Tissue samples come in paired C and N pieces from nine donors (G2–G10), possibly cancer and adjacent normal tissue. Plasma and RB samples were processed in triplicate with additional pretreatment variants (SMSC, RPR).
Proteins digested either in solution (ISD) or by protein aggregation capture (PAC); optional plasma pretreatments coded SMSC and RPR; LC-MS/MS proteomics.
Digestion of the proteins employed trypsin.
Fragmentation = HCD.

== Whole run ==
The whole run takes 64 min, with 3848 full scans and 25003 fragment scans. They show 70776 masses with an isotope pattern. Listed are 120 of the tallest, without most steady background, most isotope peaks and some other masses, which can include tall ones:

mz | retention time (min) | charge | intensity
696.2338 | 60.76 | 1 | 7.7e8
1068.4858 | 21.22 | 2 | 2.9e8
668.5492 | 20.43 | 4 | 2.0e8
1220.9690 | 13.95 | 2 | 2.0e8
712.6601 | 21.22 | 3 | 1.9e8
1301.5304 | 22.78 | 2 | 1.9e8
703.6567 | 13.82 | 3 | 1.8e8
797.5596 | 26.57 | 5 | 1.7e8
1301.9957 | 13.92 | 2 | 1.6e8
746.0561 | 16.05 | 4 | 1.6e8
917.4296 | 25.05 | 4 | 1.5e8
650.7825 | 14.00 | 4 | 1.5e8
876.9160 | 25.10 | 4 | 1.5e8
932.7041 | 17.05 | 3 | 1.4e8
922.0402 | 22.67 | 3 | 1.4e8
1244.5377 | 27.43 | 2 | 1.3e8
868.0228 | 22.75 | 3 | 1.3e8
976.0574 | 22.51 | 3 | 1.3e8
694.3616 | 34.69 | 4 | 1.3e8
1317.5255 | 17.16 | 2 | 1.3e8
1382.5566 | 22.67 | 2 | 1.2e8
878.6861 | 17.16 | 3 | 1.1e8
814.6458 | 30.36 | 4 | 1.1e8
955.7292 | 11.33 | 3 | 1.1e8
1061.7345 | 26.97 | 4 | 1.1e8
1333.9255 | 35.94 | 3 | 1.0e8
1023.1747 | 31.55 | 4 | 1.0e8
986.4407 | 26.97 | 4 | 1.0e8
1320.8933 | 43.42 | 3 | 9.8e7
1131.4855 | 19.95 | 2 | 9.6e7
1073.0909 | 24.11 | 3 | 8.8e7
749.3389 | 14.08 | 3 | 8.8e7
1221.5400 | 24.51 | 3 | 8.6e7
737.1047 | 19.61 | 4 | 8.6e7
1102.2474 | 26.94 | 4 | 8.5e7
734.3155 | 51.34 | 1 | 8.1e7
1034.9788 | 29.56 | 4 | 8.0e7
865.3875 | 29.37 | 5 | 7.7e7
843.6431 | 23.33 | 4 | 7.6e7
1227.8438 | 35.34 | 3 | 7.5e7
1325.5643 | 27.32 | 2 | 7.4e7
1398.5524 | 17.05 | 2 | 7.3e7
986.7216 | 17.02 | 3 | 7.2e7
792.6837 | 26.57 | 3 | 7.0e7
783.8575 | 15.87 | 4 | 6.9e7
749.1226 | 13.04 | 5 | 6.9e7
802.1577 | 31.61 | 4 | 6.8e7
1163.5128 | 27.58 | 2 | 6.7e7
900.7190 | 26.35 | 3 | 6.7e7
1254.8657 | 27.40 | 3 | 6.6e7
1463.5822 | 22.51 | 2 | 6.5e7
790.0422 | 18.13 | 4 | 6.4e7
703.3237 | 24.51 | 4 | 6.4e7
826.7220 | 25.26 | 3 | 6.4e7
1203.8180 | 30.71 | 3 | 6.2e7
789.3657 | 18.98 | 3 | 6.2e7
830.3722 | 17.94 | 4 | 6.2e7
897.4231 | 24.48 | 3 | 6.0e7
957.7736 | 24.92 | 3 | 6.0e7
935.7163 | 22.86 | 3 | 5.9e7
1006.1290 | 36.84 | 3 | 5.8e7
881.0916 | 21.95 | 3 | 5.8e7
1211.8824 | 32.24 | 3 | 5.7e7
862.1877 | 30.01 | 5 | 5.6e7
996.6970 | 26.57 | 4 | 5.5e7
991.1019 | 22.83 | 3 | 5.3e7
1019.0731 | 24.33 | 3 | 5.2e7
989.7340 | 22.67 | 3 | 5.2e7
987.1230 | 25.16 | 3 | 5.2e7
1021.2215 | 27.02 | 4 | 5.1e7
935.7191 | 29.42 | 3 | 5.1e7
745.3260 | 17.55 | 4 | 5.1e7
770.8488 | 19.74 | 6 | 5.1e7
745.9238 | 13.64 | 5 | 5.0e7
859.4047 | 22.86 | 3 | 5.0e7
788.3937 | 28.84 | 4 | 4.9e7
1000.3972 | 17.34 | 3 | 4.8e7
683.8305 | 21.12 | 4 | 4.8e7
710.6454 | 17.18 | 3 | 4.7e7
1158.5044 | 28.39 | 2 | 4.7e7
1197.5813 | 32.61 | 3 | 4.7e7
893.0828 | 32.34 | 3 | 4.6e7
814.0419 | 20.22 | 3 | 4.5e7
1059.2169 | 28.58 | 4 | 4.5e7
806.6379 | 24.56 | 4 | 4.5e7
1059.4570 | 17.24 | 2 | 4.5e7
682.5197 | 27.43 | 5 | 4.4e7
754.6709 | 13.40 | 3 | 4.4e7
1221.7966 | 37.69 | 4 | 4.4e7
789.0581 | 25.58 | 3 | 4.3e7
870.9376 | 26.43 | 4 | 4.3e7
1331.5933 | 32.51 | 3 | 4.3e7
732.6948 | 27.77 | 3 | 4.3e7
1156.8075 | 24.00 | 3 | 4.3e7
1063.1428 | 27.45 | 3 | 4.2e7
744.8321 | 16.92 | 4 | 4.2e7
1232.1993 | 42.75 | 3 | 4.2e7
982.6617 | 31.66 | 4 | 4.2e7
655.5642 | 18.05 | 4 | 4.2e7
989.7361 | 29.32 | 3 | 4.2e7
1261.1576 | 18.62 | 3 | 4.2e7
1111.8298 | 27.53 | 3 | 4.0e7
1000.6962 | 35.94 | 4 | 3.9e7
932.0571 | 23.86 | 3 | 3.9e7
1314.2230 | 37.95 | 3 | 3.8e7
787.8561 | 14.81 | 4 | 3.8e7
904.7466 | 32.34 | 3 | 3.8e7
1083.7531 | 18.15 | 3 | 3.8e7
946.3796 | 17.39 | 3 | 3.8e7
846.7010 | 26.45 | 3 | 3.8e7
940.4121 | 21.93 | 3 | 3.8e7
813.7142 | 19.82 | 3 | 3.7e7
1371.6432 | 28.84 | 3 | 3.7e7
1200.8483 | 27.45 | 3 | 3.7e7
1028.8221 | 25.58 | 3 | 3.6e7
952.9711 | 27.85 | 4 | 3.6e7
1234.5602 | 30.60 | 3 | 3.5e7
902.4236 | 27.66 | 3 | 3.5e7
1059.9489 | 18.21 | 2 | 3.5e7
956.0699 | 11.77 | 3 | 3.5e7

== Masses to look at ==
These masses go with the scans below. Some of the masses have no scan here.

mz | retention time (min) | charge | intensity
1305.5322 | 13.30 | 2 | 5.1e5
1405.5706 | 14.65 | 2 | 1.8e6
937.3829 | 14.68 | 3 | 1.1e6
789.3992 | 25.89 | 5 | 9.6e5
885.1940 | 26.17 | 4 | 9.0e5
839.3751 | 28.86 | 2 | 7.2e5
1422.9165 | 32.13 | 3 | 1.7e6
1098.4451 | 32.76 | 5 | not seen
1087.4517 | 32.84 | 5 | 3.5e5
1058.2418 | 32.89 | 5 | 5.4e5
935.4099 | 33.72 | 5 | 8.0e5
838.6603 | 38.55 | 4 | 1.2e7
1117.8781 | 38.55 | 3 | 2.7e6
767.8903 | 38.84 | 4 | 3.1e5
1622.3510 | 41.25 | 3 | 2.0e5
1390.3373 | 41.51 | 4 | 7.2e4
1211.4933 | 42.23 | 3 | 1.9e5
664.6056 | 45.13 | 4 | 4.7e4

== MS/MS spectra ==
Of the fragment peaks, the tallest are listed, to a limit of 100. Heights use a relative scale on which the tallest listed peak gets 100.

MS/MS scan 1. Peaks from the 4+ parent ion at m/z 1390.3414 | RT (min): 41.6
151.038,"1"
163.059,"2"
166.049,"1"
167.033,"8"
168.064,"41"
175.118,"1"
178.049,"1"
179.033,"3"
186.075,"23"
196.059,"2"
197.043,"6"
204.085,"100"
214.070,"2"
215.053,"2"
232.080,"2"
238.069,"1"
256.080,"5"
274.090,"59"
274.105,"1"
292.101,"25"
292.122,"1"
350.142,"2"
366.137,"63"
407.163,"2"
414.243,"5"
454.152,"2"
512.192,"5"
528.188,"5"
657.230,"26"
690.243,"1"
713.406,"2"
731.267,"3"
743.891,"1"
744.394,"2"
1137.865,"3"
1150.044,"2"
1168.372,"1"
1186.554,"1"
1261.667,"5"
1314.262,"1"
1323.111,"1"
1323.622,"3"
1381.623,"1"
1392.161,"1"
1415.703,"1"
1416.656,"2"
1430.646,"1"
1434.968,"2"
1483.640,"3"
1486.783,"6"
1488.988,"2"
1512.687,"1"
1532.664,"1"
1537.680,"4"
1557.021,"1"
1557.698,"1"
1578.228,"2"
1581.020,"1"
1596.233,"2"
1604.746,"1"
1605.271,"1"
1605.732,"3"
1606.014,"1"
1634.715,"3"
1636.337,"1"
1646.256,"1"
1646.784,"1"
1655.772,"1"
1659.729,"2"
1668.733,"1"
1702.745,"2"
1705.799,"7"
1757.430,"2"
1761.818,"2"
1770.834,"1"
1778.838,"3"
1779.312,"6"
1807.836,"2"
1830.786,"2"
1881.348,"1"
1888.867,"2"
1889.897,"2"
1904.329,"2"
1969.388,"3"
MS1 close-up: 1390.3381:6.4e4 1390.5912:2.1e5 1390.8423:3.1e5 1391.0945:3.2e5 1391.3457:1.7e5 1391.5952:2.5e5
Explained peaks: 175.118 (y1 +R); 414.243 (y4 +PAA); 713.406 (y6 +WL); 1261.667 (y12); 1486.783 (y15 +PGA); 743.891 (y15++); 1323.111 (y25++); 168.064 (HexNAc-2H2O); 186.075 (HexNAc-H2O); 204.085 (HexNAc); 274.090 (NeuAc-H2O); 292.101 (NeuAc); 366.137 (HexHexNAc); 512.192 (HexHexNAcFuc); 528.188 (Hex2HexNAc); 657.230 (HexHexNAcNeuAc); 1705.799 (Y1++); 1969.388 (Y4++); 744.394 (y15++ 13C); 1323.622 (y25++ 13C)
Assignment: FN(HexNAc4Hex5Fuc1NeuAc2)STLGPSEEQEESWPGAPGGLSHWLPAAR (90%)

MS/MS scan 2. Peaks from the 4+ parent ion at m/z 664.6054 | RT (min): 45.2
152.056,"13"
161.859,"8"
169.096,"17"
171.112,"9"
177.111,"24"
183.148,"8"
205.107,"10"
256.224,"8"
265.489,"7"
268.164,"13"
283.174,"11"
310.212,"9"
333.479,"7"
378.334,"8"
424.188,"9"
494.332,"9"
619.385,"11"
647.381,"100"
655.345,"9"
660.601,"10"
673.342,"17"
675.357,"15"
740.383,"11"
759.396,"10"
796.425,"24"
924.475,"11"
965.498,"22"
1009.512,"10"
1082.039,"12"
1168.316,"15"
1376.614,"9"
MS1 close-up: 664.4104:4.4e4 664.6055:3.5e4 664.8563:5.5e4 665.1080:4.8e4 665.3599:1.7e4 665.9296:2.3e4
Explained peaks: 675.357 (y11++); 796.425 (y13++ +LE); 1009.512 (y17++); 673.342 (y17+++); 169.096 (b2 +AP); 268.164 (b3 +V); 494.332 (b5 +IL); 965.498 (b10); 424.188 (y4-H2O); 310.212 (int PVI)
Assignment: APVILGSPDDVLEFLKVYEKHSAQ (90%)

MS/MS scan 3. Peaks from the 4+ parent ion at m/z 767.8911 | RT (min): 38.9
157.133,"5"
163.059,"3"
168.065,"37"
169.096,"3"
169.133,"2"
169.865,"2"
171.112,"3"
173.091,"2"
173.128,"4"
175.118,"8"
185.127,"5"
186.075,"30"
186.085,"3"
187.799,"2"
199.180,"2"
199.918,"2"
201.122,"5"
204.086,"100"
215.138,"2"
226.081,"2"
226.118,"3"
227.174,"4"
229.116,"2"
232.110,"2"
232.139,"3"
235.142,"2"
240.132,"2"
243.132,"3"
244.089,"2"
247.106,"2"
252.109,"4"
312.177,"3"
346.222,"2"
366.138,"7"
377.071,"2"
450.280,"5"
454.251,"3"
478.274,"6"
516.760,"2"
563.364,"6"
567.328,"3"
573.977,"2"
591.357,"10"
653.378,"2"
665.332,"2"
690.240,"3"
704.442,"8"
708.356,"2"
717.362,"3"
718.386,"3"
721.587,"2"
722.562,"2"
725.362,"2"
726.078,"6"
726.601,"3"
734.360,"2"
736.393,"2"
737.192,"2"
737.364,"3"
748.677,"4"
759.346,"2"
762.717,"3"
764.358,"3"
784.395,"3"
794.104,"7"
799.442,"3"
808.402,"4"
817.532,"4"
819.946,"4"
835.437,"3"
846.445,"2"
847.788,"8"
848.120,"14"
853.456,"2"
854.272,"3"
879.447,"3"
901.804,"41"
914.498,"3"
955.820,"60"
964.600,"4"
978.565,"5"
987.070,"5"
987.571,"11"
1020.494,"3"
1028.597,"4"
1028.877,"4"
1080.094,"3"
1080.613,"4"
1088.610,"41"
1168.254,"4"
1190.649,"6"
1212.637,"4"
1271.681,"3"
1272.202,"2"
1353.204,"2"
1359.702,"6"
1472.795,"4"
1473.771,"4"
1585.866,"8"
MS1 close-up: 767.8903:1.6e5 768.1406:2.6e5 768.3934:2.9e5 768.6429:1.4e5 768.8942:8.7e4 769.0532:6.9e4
Explained peaks: 175.118 (y1 +R); 312.177 (y2 +H); 454.251 (y4 +AA); 567.328 (y5 +L); 227.174 (b2 +IL); 478.274 (b4 +NH); 591.357 (b5 +L); 704.442 (b6 +L); 817.532 (b7 +L); 964.600 (b8 +F); 653.378 (b11++ +VNQ); 199.180 (a2); 450.280 (a4); 563.364 (a5); 168.065 (HexNAc-2H2O); 186.075 (HexNAc-H2O); 204.086 (HexNAc); 366.138 (HexHexNAc); 726.078 (Y1+++); 847.788 (Y3+++); 901.804 (Y4+++); 955.820 (Y5+++); 987.070 (Y0++); 1088.610 (Y1++); 157.133 (int LA-CO); 185.127 (int LA); 215.138 (int TL); 252.109 (int NH); 848.120 (Y3+++ 13C); 987.571 (Y0++ 13C)
Assignment: ILNHLLLFVN(HexNAc3Hex3)QTLAAHR (90%)

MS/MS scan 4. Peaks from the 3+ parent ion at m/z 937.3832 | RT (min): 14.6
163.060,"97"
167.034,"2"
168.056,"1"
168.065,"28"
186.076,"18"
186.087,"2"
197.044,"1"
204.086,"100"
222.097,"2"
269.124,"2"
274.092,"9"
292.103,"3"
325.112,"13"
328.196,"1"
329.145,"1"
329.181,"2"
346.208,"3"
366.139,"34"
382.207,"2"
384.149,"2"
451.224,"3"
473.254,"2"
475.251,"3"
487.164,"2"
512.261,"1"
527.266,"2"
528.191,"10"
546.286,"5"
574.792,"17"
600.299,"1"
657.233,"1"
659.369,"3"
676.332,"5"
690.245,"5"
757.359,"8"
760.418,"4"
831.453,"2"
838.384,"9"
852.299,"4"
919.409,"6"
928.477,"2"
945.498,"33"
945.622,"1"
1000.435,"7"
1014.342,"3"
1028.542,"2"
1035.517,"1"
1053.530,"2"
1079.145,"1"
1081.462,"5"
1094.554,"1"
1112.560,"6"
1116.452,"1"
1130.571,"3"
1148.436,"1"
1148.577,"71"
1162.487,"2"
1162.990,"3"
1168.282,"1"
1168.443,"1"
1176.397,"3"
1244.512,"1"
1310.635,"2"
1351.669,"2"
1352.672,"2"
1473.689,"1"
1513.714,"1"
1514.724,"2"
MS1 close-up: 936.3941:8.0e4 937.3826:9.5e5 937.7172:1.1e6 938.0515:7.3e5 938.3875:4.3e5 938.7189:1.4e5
Explained peaks: 346.208 (y3 +QAK); 475.251 (y4 +E); 546.286 (y5 +A); 659.369 (y6 +L); 760.418 (y7 +T); 831.453 (y8 +A); 186.087 (b2 +NA); 600.299 (b6); 328.196 (y3-H2O); 329.181 (y3-NH3); 269.124 (b3-H2O); 382.207 (b4-H2O); 168.065 (HexNAc-2H2O); 186.076 (HexNAc-H2O); 204.086 (HexNAc); 366.139 (HexHexNAc); 451.224 (Y2+++); 473.254 (Y0++); 528.191 (Hex2HexNAc); 574.792 (Y1++); 676.332 (Y2++); 757.359 (Y3++); 838.384 (Y4++); 919.409 (Y5++); 945.498 (Y0); 1148.577 (Y1); 1513.714 (Y3); 329.145 (int AEQ); 1514.724 (Y3 13C)
Assignment: NATLAEQAK plus an N-glycan near 1865 Da; its composition is open (90%)

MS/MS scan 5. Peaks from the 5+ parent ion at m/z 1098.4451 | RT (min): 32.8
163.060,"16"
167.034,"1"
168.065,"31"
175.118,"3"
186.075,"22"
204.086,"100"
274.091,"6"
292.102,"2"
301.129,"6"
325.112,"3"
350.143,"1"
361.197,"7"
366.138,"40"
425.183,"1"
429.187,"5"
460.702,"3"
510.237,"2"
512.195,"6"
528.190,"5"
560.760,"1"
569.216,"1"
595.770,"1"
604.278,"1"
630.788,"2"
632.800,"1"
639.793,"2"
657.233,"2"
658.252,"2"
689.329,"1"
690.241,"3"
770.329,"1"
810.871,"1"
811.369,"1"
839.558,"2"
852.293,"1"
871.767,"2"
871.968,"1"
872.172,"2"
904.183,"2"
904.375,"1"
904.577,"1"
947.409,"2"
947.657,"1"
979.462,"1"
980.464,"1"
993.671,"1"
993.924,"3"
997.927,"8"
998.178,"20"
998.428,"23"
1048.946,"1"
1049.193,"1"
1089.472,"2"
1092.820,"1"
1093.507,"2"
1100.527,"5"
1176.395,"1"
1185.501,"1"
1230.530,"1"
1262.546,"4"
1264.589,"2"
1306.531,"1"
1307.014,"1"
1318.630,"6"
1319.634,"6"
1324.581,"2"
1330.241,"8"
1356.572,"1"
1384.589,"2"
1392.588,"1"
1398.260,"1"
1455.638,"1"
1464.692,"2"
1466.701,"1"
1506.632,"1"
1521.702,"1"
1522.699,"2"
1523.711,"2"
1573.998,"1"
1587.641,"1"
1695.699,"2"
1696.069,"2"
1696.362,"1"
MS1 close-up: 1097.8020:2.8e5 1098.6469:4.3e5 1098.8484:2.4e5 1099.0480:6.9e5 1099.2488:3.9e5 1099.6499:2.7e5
Explained peaks: 175.118 (y1 +R); 361.197 (y2 +W); 604.278 (y4 +QD); 301.129 (b2 +YH); 429.187 (b3 +Q); 425.183 (b7++); 460.702 (b8++ +A); 510.237 (b9++ +V); 560.760 (b10++ +T); 639.793 (b12++ +SA); 689.329 (b13++ +V); 810.871 (b15++ +DQ); 630.788 (b12-H2O++); 168.065 (HexNAc-2H2O); 186.075 (HexNAc-H2O); 204.086 (HexNAc); 366.138 (HexHexNAc); 528.190 (Hex2HexNAc); 997.927 (Y1++++); 1262.546 (Y0+++); 1330.241 (Y1+++); 811.369 (b15++ 13C); 998.178 (Y1++++ 13C); 998.428 (Y1++++ 13C2)
Assignment: YHQPGHEAVTSAVDQLQQEFHC(cam)C(cam)GSNNSQDWR with an N-glycan of about 1703 Da, composition not settled (90%)

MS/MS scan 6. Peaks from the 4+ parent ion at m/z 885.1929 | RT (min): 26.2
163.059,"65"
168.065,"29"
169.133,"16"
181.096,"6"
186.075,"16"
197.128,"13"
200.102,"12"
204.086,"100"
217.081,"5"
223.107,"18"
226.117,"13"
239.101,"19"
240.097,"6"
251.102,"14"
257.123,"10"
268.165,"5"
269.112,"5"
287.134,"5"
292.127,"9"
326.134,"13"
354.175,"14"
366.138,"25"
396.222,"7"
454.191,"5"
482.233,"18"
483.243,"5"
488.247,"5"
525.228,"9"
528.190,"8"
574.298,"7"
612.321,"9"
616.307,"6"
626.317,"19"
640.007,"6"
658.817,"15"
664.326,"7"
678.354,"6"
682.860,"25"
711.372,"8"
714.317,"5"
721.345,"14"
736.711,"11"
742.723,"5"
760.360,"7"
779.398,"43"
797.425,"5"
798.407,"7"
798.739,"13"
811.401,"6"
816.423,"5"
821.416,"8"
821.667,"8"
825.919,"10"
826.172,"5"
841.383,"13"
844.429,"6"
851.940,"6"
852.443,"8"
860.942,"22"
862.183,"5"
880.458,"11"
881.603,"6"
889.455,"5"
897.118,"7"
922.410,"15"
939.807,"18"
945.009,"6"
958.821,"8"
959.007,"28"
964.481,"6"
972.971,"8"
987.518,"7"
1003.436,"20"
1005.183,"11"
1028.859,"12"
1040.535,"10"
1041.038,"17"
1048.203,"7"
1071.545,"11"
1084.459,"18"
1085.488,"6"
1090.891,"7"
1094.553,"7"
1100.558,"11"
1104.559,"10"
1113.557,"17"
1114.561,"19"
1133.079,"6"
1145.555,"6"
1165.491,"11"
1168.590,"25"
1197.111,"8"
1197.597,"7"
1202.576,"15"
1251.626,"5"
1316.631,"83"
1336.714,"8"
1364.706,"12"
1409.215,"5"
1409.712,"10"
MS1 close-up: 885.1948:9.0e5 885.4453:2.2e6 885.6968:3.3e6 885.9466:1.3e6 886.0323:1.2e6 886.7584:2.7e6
Explained peaks: 239.101 (y2 +YG); 326.134 (y3 +S); 454.191 (y4 +Q); 525.228 (y5 +A); 721.345 (y7 +PV); 1202.576 (y11); 880.458 (b7); 1114.561 (b9 +PH); 1251.626 (b10 +H); 626.317 (b10++); 1364.706 (b11 +I); 682.860 (b11++); 860.942 (b15++); 574.298 (b15+++); 959.007 (b17++ +PV); 1040.535 (b18++ +Y); 1104.559 (b19++ +Q); 736.711 (b19+++); 1168.590 (b20++ +Q); 779.398 (b20+++); 897.118 (b23+++ +PQQ); 1409.215 (b24++ +Q); 939.807 (b24+++); 1005.183 (b26+++ +PV); 1028.859 (b27+++ +A); 1071.545 (b28+++ +Q); 1100.558 (b29+++ +S); 816.423 (b14-H2O++); 851.940 (b15-H2O++); 1336.714 (a11); 268.165 (int APV); 287.134 (int AQS); 354.175 (int QQP); 396.222 (int QPVA); 482.233 (int QQQP); 488.247 (int PVYQ); 616.307 (int PVYQQ); 678.354 (int PQQQPV); 852.443 (b15-H2O++ 13C); 1041.038 (b18++ 13C); 1409.712 (b24++ 13C)
Assignment: RPLEQQQPHHIPTSAPVYQQPQQQPVAQSYG (99%)

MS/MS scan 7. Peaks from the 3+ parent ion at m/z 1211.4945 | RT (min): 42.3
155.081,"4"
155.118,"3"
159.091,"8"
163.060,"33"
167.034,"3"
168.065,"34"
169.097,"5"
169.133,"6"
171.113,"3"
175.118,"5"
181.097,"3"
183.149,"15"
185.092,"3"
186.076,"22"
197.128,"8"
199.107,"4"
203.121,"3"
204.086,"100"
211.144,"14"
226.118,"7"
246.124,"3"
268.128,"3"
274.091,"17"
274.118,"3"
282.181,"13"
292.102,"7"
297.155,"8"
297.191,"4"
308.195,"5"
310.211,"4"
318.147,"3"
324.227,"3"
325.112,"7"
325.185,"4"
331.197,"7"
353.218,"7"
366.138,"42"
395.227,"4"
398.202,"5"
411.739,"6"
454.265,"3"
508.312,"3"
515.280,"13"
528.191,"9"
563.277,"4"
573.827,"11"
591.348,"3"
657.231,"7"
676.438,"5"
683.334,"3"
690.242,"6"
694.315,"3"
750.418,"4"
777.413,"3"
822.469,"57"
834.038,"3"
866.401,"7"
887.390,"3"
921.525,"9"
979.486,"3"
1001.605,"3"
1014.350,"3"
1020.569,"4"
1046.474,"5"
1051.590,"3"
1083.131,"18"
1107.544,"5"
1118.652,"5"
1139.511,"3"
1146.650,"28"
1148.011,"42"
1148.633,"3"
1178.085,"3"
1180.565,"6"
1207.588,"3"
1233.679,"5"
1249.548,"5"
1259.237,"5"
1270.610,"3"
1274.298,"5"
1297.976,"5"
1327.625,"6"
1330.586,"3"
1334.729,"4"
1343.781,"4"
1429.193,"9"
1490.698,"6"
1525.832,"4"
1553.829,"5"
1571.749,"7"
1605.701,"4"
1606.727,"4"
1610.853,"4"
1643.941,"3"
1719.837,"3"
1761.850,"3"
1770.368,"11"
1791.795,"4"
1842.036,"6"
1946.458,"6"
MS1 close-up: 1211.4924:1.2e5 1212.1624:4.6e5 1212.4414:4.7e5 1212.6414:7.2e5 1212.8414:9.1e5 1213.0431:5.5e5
Explained peaks: none made
Assignment: not identified

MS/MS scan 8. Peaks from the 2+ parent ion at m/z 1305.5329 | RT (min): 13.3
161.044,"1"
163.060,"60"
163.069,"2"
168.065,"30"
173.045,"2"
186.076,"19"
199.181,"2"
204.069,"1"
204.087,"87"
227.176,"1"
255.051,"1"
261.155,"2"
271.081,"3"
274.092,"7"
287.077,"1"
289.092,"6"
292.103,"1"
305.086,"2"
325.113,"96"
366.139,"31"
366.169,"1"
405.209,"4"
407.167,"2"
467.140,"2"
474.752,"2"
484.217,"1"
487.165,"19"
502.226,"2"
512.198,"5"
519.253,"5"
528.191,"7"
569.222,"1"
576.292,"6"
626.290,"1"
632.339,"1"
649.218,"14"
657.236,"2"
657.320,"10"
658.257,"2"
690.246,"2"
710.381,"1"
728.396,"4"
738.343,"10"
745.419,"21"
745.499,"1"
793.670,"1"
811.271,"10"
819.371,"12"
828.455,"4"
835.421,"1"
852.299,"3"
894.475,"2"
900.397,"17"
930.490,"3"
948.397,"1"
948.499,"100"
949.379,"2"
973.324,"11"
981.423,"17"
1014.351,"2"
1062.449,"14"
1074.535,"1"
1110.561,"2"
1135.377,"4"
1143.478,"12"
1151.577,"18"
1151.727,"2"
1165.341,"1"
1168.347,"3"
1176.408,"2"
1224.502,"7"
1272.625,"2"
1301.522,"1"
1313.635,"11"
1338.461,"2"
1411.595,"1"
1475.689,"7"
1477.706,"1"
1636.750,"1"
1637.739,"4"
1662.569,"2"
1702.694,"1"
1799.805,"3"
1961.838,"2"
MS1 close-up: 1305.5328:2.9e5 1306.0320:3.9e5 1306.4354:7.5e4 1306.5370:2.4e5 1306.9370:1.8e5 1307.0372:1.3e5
Explained peaks: 261.155 (y2 +NK); 405.209 (y4 +GS); 519.253 (y5 +N); 632.339 (y6 +L); 227.176 (b2 +IL); 502.226 (y5-NH3); 199.181 (a2); 168.065 (HexNAc-2H2O); 186.076 (HexNAc-H2O); 204.087 (HexNAc); 366.139 (HexHexNAc); 474.752 (Y1++); 528.191 (Hex2HexNAc); 576.292 (Y2++); 657.320 (Y3++); 738.343 (Y4++); 745.419 (Y0); 819.371 (Y5++); 948.499 (Y1); 1151.577 (Y2); 1313.635 (Y3); 1475.689 (Y4); 1637.739 (Y5)
Assignment: ILNGSNK plus an N-glycan near 1865 Da; its composition is open (90%)

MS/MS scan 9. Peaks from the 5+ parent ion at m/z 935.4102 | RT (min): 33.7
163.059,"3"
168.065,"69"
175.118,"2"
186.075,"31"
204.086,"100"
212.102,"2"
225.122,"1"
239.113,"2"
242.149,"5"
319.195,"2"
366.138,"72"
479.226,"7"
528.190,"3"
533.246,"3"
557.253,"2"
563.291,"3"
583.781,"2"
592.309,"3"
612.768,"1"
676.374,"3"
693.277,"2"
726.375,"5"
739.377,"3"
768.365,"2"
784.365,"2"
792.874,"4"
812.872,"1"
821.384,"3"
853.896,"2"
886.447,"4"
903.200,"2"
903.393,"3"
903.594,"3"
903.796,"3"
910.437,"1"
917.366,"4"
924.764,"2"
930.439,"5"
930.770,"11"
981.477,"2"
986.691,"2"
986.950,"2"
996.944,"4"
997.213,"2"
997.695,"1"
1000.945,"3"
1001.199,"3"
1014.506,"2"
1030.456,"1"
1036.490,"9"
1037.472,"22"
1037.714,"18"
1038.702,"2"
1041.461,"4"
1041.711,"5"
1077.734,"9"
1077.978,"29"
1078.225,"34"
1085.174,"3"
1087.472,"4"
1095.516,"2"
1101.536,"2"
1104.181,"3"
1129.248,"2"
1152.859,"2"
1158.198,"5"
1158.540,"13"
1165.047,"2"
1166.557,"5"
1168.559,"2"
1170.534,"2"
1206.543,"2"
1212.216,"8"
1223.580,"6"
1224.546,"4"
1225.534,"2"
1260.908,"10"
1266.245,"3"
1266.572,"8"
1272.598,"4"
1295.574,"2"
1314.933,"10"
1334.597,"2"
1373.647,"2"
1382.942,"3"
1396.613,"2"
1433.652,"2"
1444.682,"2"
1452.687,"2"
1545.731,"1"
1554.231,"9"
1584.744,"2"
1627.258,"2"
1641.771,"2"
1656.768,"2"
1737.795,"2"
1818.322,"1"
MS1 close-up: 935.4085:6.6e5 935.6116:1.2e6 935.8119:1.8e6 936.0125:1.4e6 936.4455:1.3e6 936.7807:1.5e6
Explained peaks: 175.118 (y1 +R); 533.246 (y4 +PTC(cam)); 693.277 (y5 +C(cam)); 917.366 (y7 +SH); 1030.456 (y8 +I); 1087.472 (y9 +G); 612.768 (y10++ +H); 1295.574 (y11 +A); 1396.613 (y12 +T); 242.149 (b2 +IQ); 557.253 (b5 +GEE); 1168.559 (b10); 225.122 (b2-NH3); 168.065 (HexNAc-2H2O); 186.075 (HexNAc-H2O); 204.086 (HexNAc); 366.138 (HexHexNAc); 528.190 (Hex2HexNAc); 1085.174 (Y1+Fuc+++); 1104.181 (Y2+++); 1152.859 (Y2+Fuc+++); 1158.198 (Y3+++); 1212.216 (Y4+++); 1266.245 (Y5+++); 1452.687 (Y0++); 1554.231 (Y1++); 1627.258 (Y1+Fuc++); 1158.540 (Y3+++ 13C); 1266.572 (Y5+++ 13C)
Assignment: IQGEEIVFHDLN(HexNAc4Hex5Fuc1)LTAHGISHC(cam)PTC(cam)R (90%)

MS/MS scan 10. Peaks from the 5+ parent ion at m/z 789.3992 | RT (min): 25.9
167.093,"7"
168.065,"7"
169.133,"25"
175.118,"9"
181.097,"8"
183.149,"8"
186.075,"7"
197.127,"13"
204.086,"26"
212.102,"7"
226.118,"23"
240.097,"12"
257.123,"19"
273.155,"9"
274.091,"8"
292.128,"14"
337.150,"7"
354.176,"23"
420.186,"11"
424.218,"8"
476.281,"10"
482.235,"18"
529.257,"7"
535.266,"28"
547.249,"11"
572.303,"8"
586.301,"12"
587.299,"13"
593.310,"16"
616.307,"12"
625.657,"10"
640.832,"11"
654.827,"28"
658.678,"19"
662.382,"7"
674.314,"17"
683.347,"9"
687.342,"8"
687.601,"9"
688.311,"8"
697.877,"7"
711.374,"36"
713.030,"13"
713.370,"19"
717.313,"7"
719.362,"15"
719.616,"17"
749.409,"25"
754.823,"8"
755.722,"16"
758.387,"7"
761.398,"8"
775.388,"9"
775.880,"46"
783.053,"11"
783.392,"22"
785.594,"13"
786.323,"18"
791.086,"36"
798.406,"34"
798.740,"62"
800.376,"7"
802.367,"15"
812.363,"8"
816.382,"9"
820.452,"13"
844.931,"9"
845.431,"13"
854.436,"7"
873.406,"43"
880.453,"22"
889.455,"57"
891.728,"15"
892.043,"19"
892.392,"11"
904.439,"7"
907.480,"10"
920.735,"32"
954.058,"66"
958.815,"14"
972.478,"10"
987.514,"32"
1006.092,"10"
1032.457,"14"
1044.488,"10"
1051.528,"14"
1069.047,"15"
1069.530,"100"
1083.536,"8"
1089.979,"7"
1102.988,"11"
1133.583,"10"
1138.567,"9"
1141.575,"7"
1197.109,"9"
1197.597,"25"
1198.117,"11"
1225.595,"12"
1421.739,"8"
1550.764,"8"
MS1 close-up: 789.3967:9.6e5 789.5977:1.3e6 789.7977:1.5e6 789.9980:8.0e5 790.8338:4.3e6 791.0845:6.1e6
Explained peaks: 424.218 (y4); 674.314 (y6 +SY); 802.367 (y7 +Q); 873.406 (y8 +A); 972.478 (y9 +V); 1069.530 (y10 +P); 535.266 (y10++); 1197.597 (y11 +Q); 1550.764 (y14 +PQQ); 775.880 (y14++); 1083.536 (y19++); 880.453 (b7); 586.301 (b9++ +PH(cam)); 654.827 (b10++ +H); 1421.739 (b11 +I); 711.374 (b11++); 889.455 (b15++); 593.310 (b15+++); 625.657 (b16+++ +P); 987.514 (b17++ +V); 658.678 (b17+++); 1069.047 (b18++ +Y); 713.030 (b18+++); 755.722 (b19+++ +Q); 1197.109 (b20++ +Q); 798.406 (b20+++); 958.815 (b24+++); 1051.528 (y10-H2O); 175.118 (b3-H2O++); 844.931 (b14-H2O++); 845.431 (b14-NH3++); 169.133 (int PV-CO); 197.127 (int PV); 226.118 (int QP); 257.123 (int QQ); 292.128 (int YQ); 354.176 (int QQP); 420.186 (int YQQ); 482.235 (int QQQP); 616.307 (int PVYQQ); 713.370 (b18+++ 13C); 798.740 (b20+++ 13C)
Assignment: RPLEQQQPH(cam)HIPTSAPVYQQPQQQPVAQSYGGYK (65%); else RPLEQQQPHH(cam)IPTSAPVYQQPQQQPVAQSYGGYK (5%); else anything else (30%)

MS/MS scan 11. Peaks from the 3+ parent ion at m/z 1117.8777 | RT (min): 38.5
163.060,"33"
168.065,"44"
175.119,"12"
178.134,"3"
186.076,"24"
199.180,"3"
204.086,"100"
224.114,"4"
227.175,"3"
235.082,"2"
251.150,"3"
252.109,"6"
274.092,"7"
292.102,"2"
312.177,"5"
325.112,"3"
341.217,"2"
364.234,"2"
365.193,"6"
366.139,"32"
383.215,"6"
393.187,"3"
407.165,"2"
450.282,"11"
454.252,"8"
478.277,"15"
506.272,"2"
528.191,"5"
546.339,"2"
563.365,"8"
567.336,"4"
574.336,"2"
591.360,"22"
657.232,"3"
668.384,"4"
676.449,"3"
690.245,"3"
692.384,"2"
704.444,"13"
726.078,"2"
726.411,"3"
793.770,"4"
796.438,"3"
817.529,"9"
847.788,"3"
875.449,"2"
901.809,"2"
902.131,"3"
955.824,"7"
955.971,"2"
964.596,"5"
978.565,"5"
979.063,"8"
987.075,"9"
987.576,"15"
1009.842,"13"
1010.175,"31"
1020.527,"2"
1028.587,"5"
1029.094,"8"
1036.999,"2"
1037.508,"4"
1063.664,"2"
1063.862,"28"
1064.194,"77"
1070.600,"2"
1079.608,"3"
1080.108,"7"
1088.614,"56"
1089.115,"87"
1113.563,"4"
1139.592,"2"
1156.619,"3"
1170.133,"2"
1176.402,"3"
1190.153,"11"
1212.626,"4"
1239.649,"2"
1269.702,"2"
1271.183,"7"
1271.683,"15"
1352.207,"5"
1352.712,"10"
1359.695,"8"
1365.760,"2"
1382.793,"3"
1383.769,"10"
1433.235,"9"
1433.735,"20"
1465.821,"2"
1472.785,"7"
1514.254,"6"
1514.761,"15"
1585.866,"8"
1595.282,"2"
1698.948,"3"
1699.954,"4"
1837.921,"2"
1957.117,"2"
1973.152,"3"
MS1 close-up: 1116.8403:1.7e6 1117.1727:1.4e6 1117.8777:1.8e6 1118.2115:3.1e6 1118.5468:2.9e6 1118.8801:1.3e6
Explained peaks: 175.119 (y1 +R); 312.177 (y2 +H); 383.215 (y3 +A); 454.252 (y4 +A); 567.336 (y5 +L); 668.384 (y6 +T); 796.438 (y7 +Q); 1156.619 (y10 +FVN); 1269.702 (y11 +L); 1382.793 (y12 +L); 227.175 (b2 +IL); 341.217 (b3 +N); 478.277 (b4 +H); 591.360 (b5 +L); 704.444 (b6 +L); 817.529 (b7 +L); 964.596 (b8 +F); 1063.664 (b9 +V); 1139.592 (y10-NH3); 1365.760 (y12-NH3); 574.336 (b5-NH3); 199.180 (a2); 450.282 (a4); 563.365 (a5); 676.449 (a6); 168.065 (HexNAc-2H2O); 186.076 (HexNAc-H2O); 204.086 (HexNAc); 366.139 (HexHexNAc); 528.191 (Hex2HexNAc); 726.078 (Y1+++); 793.770 (Y2+++); 847.788 (Y3+++); 901.809 (Y4+++); 955.824 (Y5+++); 987.075 (Y0++); 1088.614 (Y1++); 1190.153 (Y2++); 1271.183 (Y3++); 1352.207 (Y4++); 1433.235 (Y5++); 1973.152 (Y0); 224.114 (int NH-CO); 251.150 (int HL); 252.109 (int NH); 364.234 (int HLL); 365.193 (int LNH); 726.411 (Y1+++ 13C); 987.576 (Y0++ 13C); 1089.115 (Y1++ 13C); 1271.683 (Y3++ 13C); 1352.712 (Y4++ 13C); 1433.735 (Y5++ 13C)
Assignment: ILNHLLLFVNQTLAAHR, glycosylated (about 1378 Da of glycan, composition uncertain) (90%)

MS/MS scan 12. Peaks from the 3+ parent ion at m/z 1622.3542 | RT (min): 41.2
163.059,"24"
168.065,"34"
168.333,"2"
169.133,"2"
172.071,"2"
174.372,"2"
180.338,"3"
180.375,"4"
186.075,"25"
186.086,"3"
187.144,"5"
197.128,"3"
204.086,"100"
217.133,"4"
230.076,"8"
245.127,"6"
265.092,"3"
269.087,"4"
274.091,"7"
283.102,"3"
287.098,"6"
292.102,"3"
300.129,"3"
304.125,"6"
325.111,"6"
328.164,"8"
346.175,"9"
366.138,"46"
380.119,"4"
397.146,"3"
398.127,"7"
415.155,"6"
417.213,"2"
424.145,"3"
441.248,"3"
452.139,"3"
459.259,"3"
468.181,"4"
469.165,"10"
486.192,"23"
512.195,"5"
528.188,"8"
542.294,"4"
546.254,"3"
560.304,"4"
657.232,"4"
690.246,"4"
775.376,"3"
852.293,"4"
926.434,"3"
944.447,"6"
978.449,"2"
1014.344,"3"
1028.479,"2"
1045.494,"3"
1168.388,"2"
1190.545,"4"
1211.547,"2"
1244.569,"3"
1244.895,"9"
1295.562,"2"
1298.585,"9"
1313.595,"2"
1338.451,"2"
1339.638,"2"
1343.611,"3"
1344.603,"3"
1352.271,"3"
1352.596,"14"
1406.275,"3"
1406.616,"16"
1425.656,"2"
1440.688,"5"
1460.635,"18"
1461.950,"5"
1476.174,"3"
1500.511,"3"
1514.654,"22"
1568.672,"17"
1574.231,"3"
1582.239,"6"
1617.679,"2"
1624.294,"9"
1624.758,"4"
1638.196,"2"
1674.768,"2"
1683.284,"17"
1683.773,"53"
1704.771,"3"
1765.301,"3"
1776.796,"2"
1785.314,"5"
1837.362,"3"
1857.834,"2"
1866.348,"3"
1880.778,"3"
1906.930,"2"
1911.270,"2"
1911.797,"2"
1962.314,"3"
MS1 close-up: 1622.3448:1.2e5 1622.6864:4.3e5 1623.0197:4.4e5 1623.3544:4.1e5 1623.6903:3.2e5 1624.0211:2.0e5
Explained peaks: 775.376 (y7); 1425.656 (y13); 230.076 (b2 +DN); 287.098 (b3 +G); 415.155 (b4 +Q); 486.192 (b5 +A); 944.447 (b9); 1045.494 (b10 +T); 269.087 (b3-H2O); 397.146 (b4-H2O); 398.127 (b4-NH3); 468.181 (b5-H2O); 469.165 (b5-NH3); 926.434 (b9-H2O); 168.065 (HexNAc-2H2O); 186.075 (HexNAc-H2O); 204.086 (HexNAc); 366.138 (HexHexNAc); 528.188 (Hex2HexNAc); 1352.271 (Y5+++); 1683.284 (Y1++); 169.133 (int PV-CO); 172.071 (int NG); 186.086 (int GQ); 197.128 (int PV); 217.133 (int PF-CO); 245.127 (int PF); 300.129 (int NGQ); 328.164 (int PFT-H2O); 346.175 (int PFT); 417.213 (int APFT); 459.259 (int PFTI); 546.254 (int PVFSD); 560.304 (int PFTIT); 1683.773 (Y1++ 13C)
Assignment: DNGQAPFTITPVFSDFPVHGMEPMNNATK carrying about 1703 Da of N-glycan of unsettled composition (90%)

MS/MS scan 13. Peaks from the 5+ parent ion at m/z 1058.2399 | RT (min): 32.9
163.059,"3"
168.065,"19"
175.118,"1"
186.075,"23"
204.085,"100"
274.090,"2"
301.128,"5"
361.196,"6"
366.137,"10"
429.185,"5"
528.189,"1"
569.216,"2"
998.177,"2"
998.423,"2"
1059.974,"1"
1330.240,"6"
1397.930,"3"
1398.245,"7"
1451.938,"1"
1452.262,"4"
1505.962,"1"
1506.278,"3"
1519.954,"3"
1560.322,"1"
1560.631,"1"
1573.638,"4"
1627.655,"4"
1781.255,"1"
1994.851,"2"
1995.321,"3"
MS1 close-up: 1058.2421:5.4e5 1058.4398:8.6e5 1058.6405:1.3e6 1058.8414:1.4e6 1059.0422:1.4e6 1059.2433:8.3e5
Explained peaks: none made
Assignment: none found

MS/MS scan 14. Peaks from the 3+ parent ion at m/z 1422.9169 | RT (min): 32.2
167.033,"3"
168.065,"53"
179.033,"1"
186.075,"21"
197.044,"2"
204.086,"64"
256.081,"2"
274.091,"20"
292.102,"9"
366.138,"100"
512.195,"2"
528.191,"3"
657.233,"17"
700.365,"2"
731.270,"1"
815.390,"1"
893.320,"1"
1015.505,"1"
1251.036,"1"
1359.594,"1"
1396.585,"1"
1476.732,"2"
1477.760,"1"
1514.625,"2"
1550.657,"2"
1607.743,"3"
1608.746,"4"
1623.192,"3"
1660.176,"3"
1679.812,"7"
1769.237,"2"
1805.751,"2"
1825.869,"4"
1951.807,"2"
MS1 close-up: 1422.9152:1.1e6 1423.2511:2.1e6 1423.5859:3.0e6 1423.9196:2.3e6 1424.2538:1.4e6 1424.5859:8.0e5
Explained peaks: 700.365 (y5); 815.390 (y6 +D); 1015.505 (y8 +TV); 168.065 (HexNAc-2H2O); 186.075 (HexNAc-H2O); 204.086 (HexNAc); 274.091 (NeuAc-H2O); 292.102 (NeuAc); 366.138 (HexHexNAc); 512.195 (HexHexNAcFuc); 528.191 (Hex2HexNAc); 657.233 (HexHexNAcNeuAc); 1476.732 (Y0); 1679.812 (Y1); 1825.869 (Y1+Fuc)
Assignment: YAN(HexNAc6Hex7Fuc1NeuAc1)ITVDYLYNK (90%)

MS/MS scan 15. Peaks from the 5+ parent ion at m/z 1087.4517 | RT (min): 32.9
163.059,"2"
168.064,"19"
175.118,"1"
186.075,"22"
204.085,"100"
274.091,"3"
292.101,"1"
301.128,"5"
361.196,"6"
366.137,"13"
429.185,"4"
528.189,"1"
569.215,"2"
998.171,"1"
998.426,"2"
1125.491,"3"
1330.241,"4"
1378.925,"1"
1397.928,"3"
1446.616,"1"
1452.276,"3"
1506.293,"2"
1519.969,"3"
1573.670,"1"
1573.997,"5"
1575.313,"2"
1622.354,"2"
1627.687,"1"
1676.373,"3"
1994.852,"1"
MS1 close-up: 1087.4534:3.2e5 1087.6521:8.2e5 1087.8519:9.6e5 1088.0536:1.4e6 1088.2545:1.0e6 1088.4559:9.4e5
Explained peaks: none made
Assignment: no peptide assigned

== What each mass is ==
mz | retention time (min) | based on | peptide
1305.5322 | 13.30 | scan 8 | ILNGSNK carrying about 1865 Da of N-glycan of unsettled composition
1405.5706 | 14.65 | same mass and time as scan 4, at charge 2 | NATLAEQAK carrying about 1865 Da of N-glycan of unsettled composition
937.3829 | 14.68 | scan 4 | NATLAEQAK carrying about 1865 Da of N-glycan of unsettled composition
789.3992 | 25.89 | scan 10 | RPLEQQQPH(cam)HIPTSAPVYQQPQQQPVAQSYGGYK (uncertain)
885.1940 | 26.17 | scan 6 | RPLEQQQPHHIPTSAPVYQQPQQQPVAQSYG
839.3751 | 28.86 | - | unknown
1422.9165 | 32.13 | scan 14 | YAN(HexNAc6Hex7Fuc1NeuAc1)ITVDYLYNK
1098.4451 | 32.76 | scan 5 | YHQPGHEAVTSAVDQLQQEFHC(cam)C(cam)GSNNSQDWR, glycosylated (about 1703 Da of glycan, composition uncertain)
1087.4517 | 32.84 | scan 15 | unknown
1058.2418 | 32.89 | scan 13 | unknown
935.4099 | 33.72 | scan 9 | IQGEEIVFHDLN(HexNAc4Hex5Fuc1)LTAHGISHC(cam)PTC(cam)R
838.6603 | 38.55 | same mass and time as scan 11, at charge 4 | ILNHLLLFVNQTLAAHR, glycosylated (about 1378 Da of glycan, composition uncertain)
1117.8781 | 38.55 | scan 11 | ILNHLLLFVNQTLAAHR plus an N-glycan near 1378 Da; its composition is open
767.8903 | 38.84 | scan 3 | ILNHLLLFVN(HexNAc3Hex3)QTLAAHR
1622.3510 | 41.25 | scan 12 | DNGQAPFTITPVFSDFPVHGMEPMNNATK with an N-glycan of about 1703 Da, composition not settled
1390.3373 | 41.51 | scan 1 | FN(HexNAc4Hex5Fuc1NeuAc2)STLGPSEEQEESWPGAPGGLSHWLPAAR
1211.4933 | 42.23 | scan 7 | unknown
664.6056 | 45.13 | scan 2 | APVILGSPDDVLEFLKVYEKHSAQ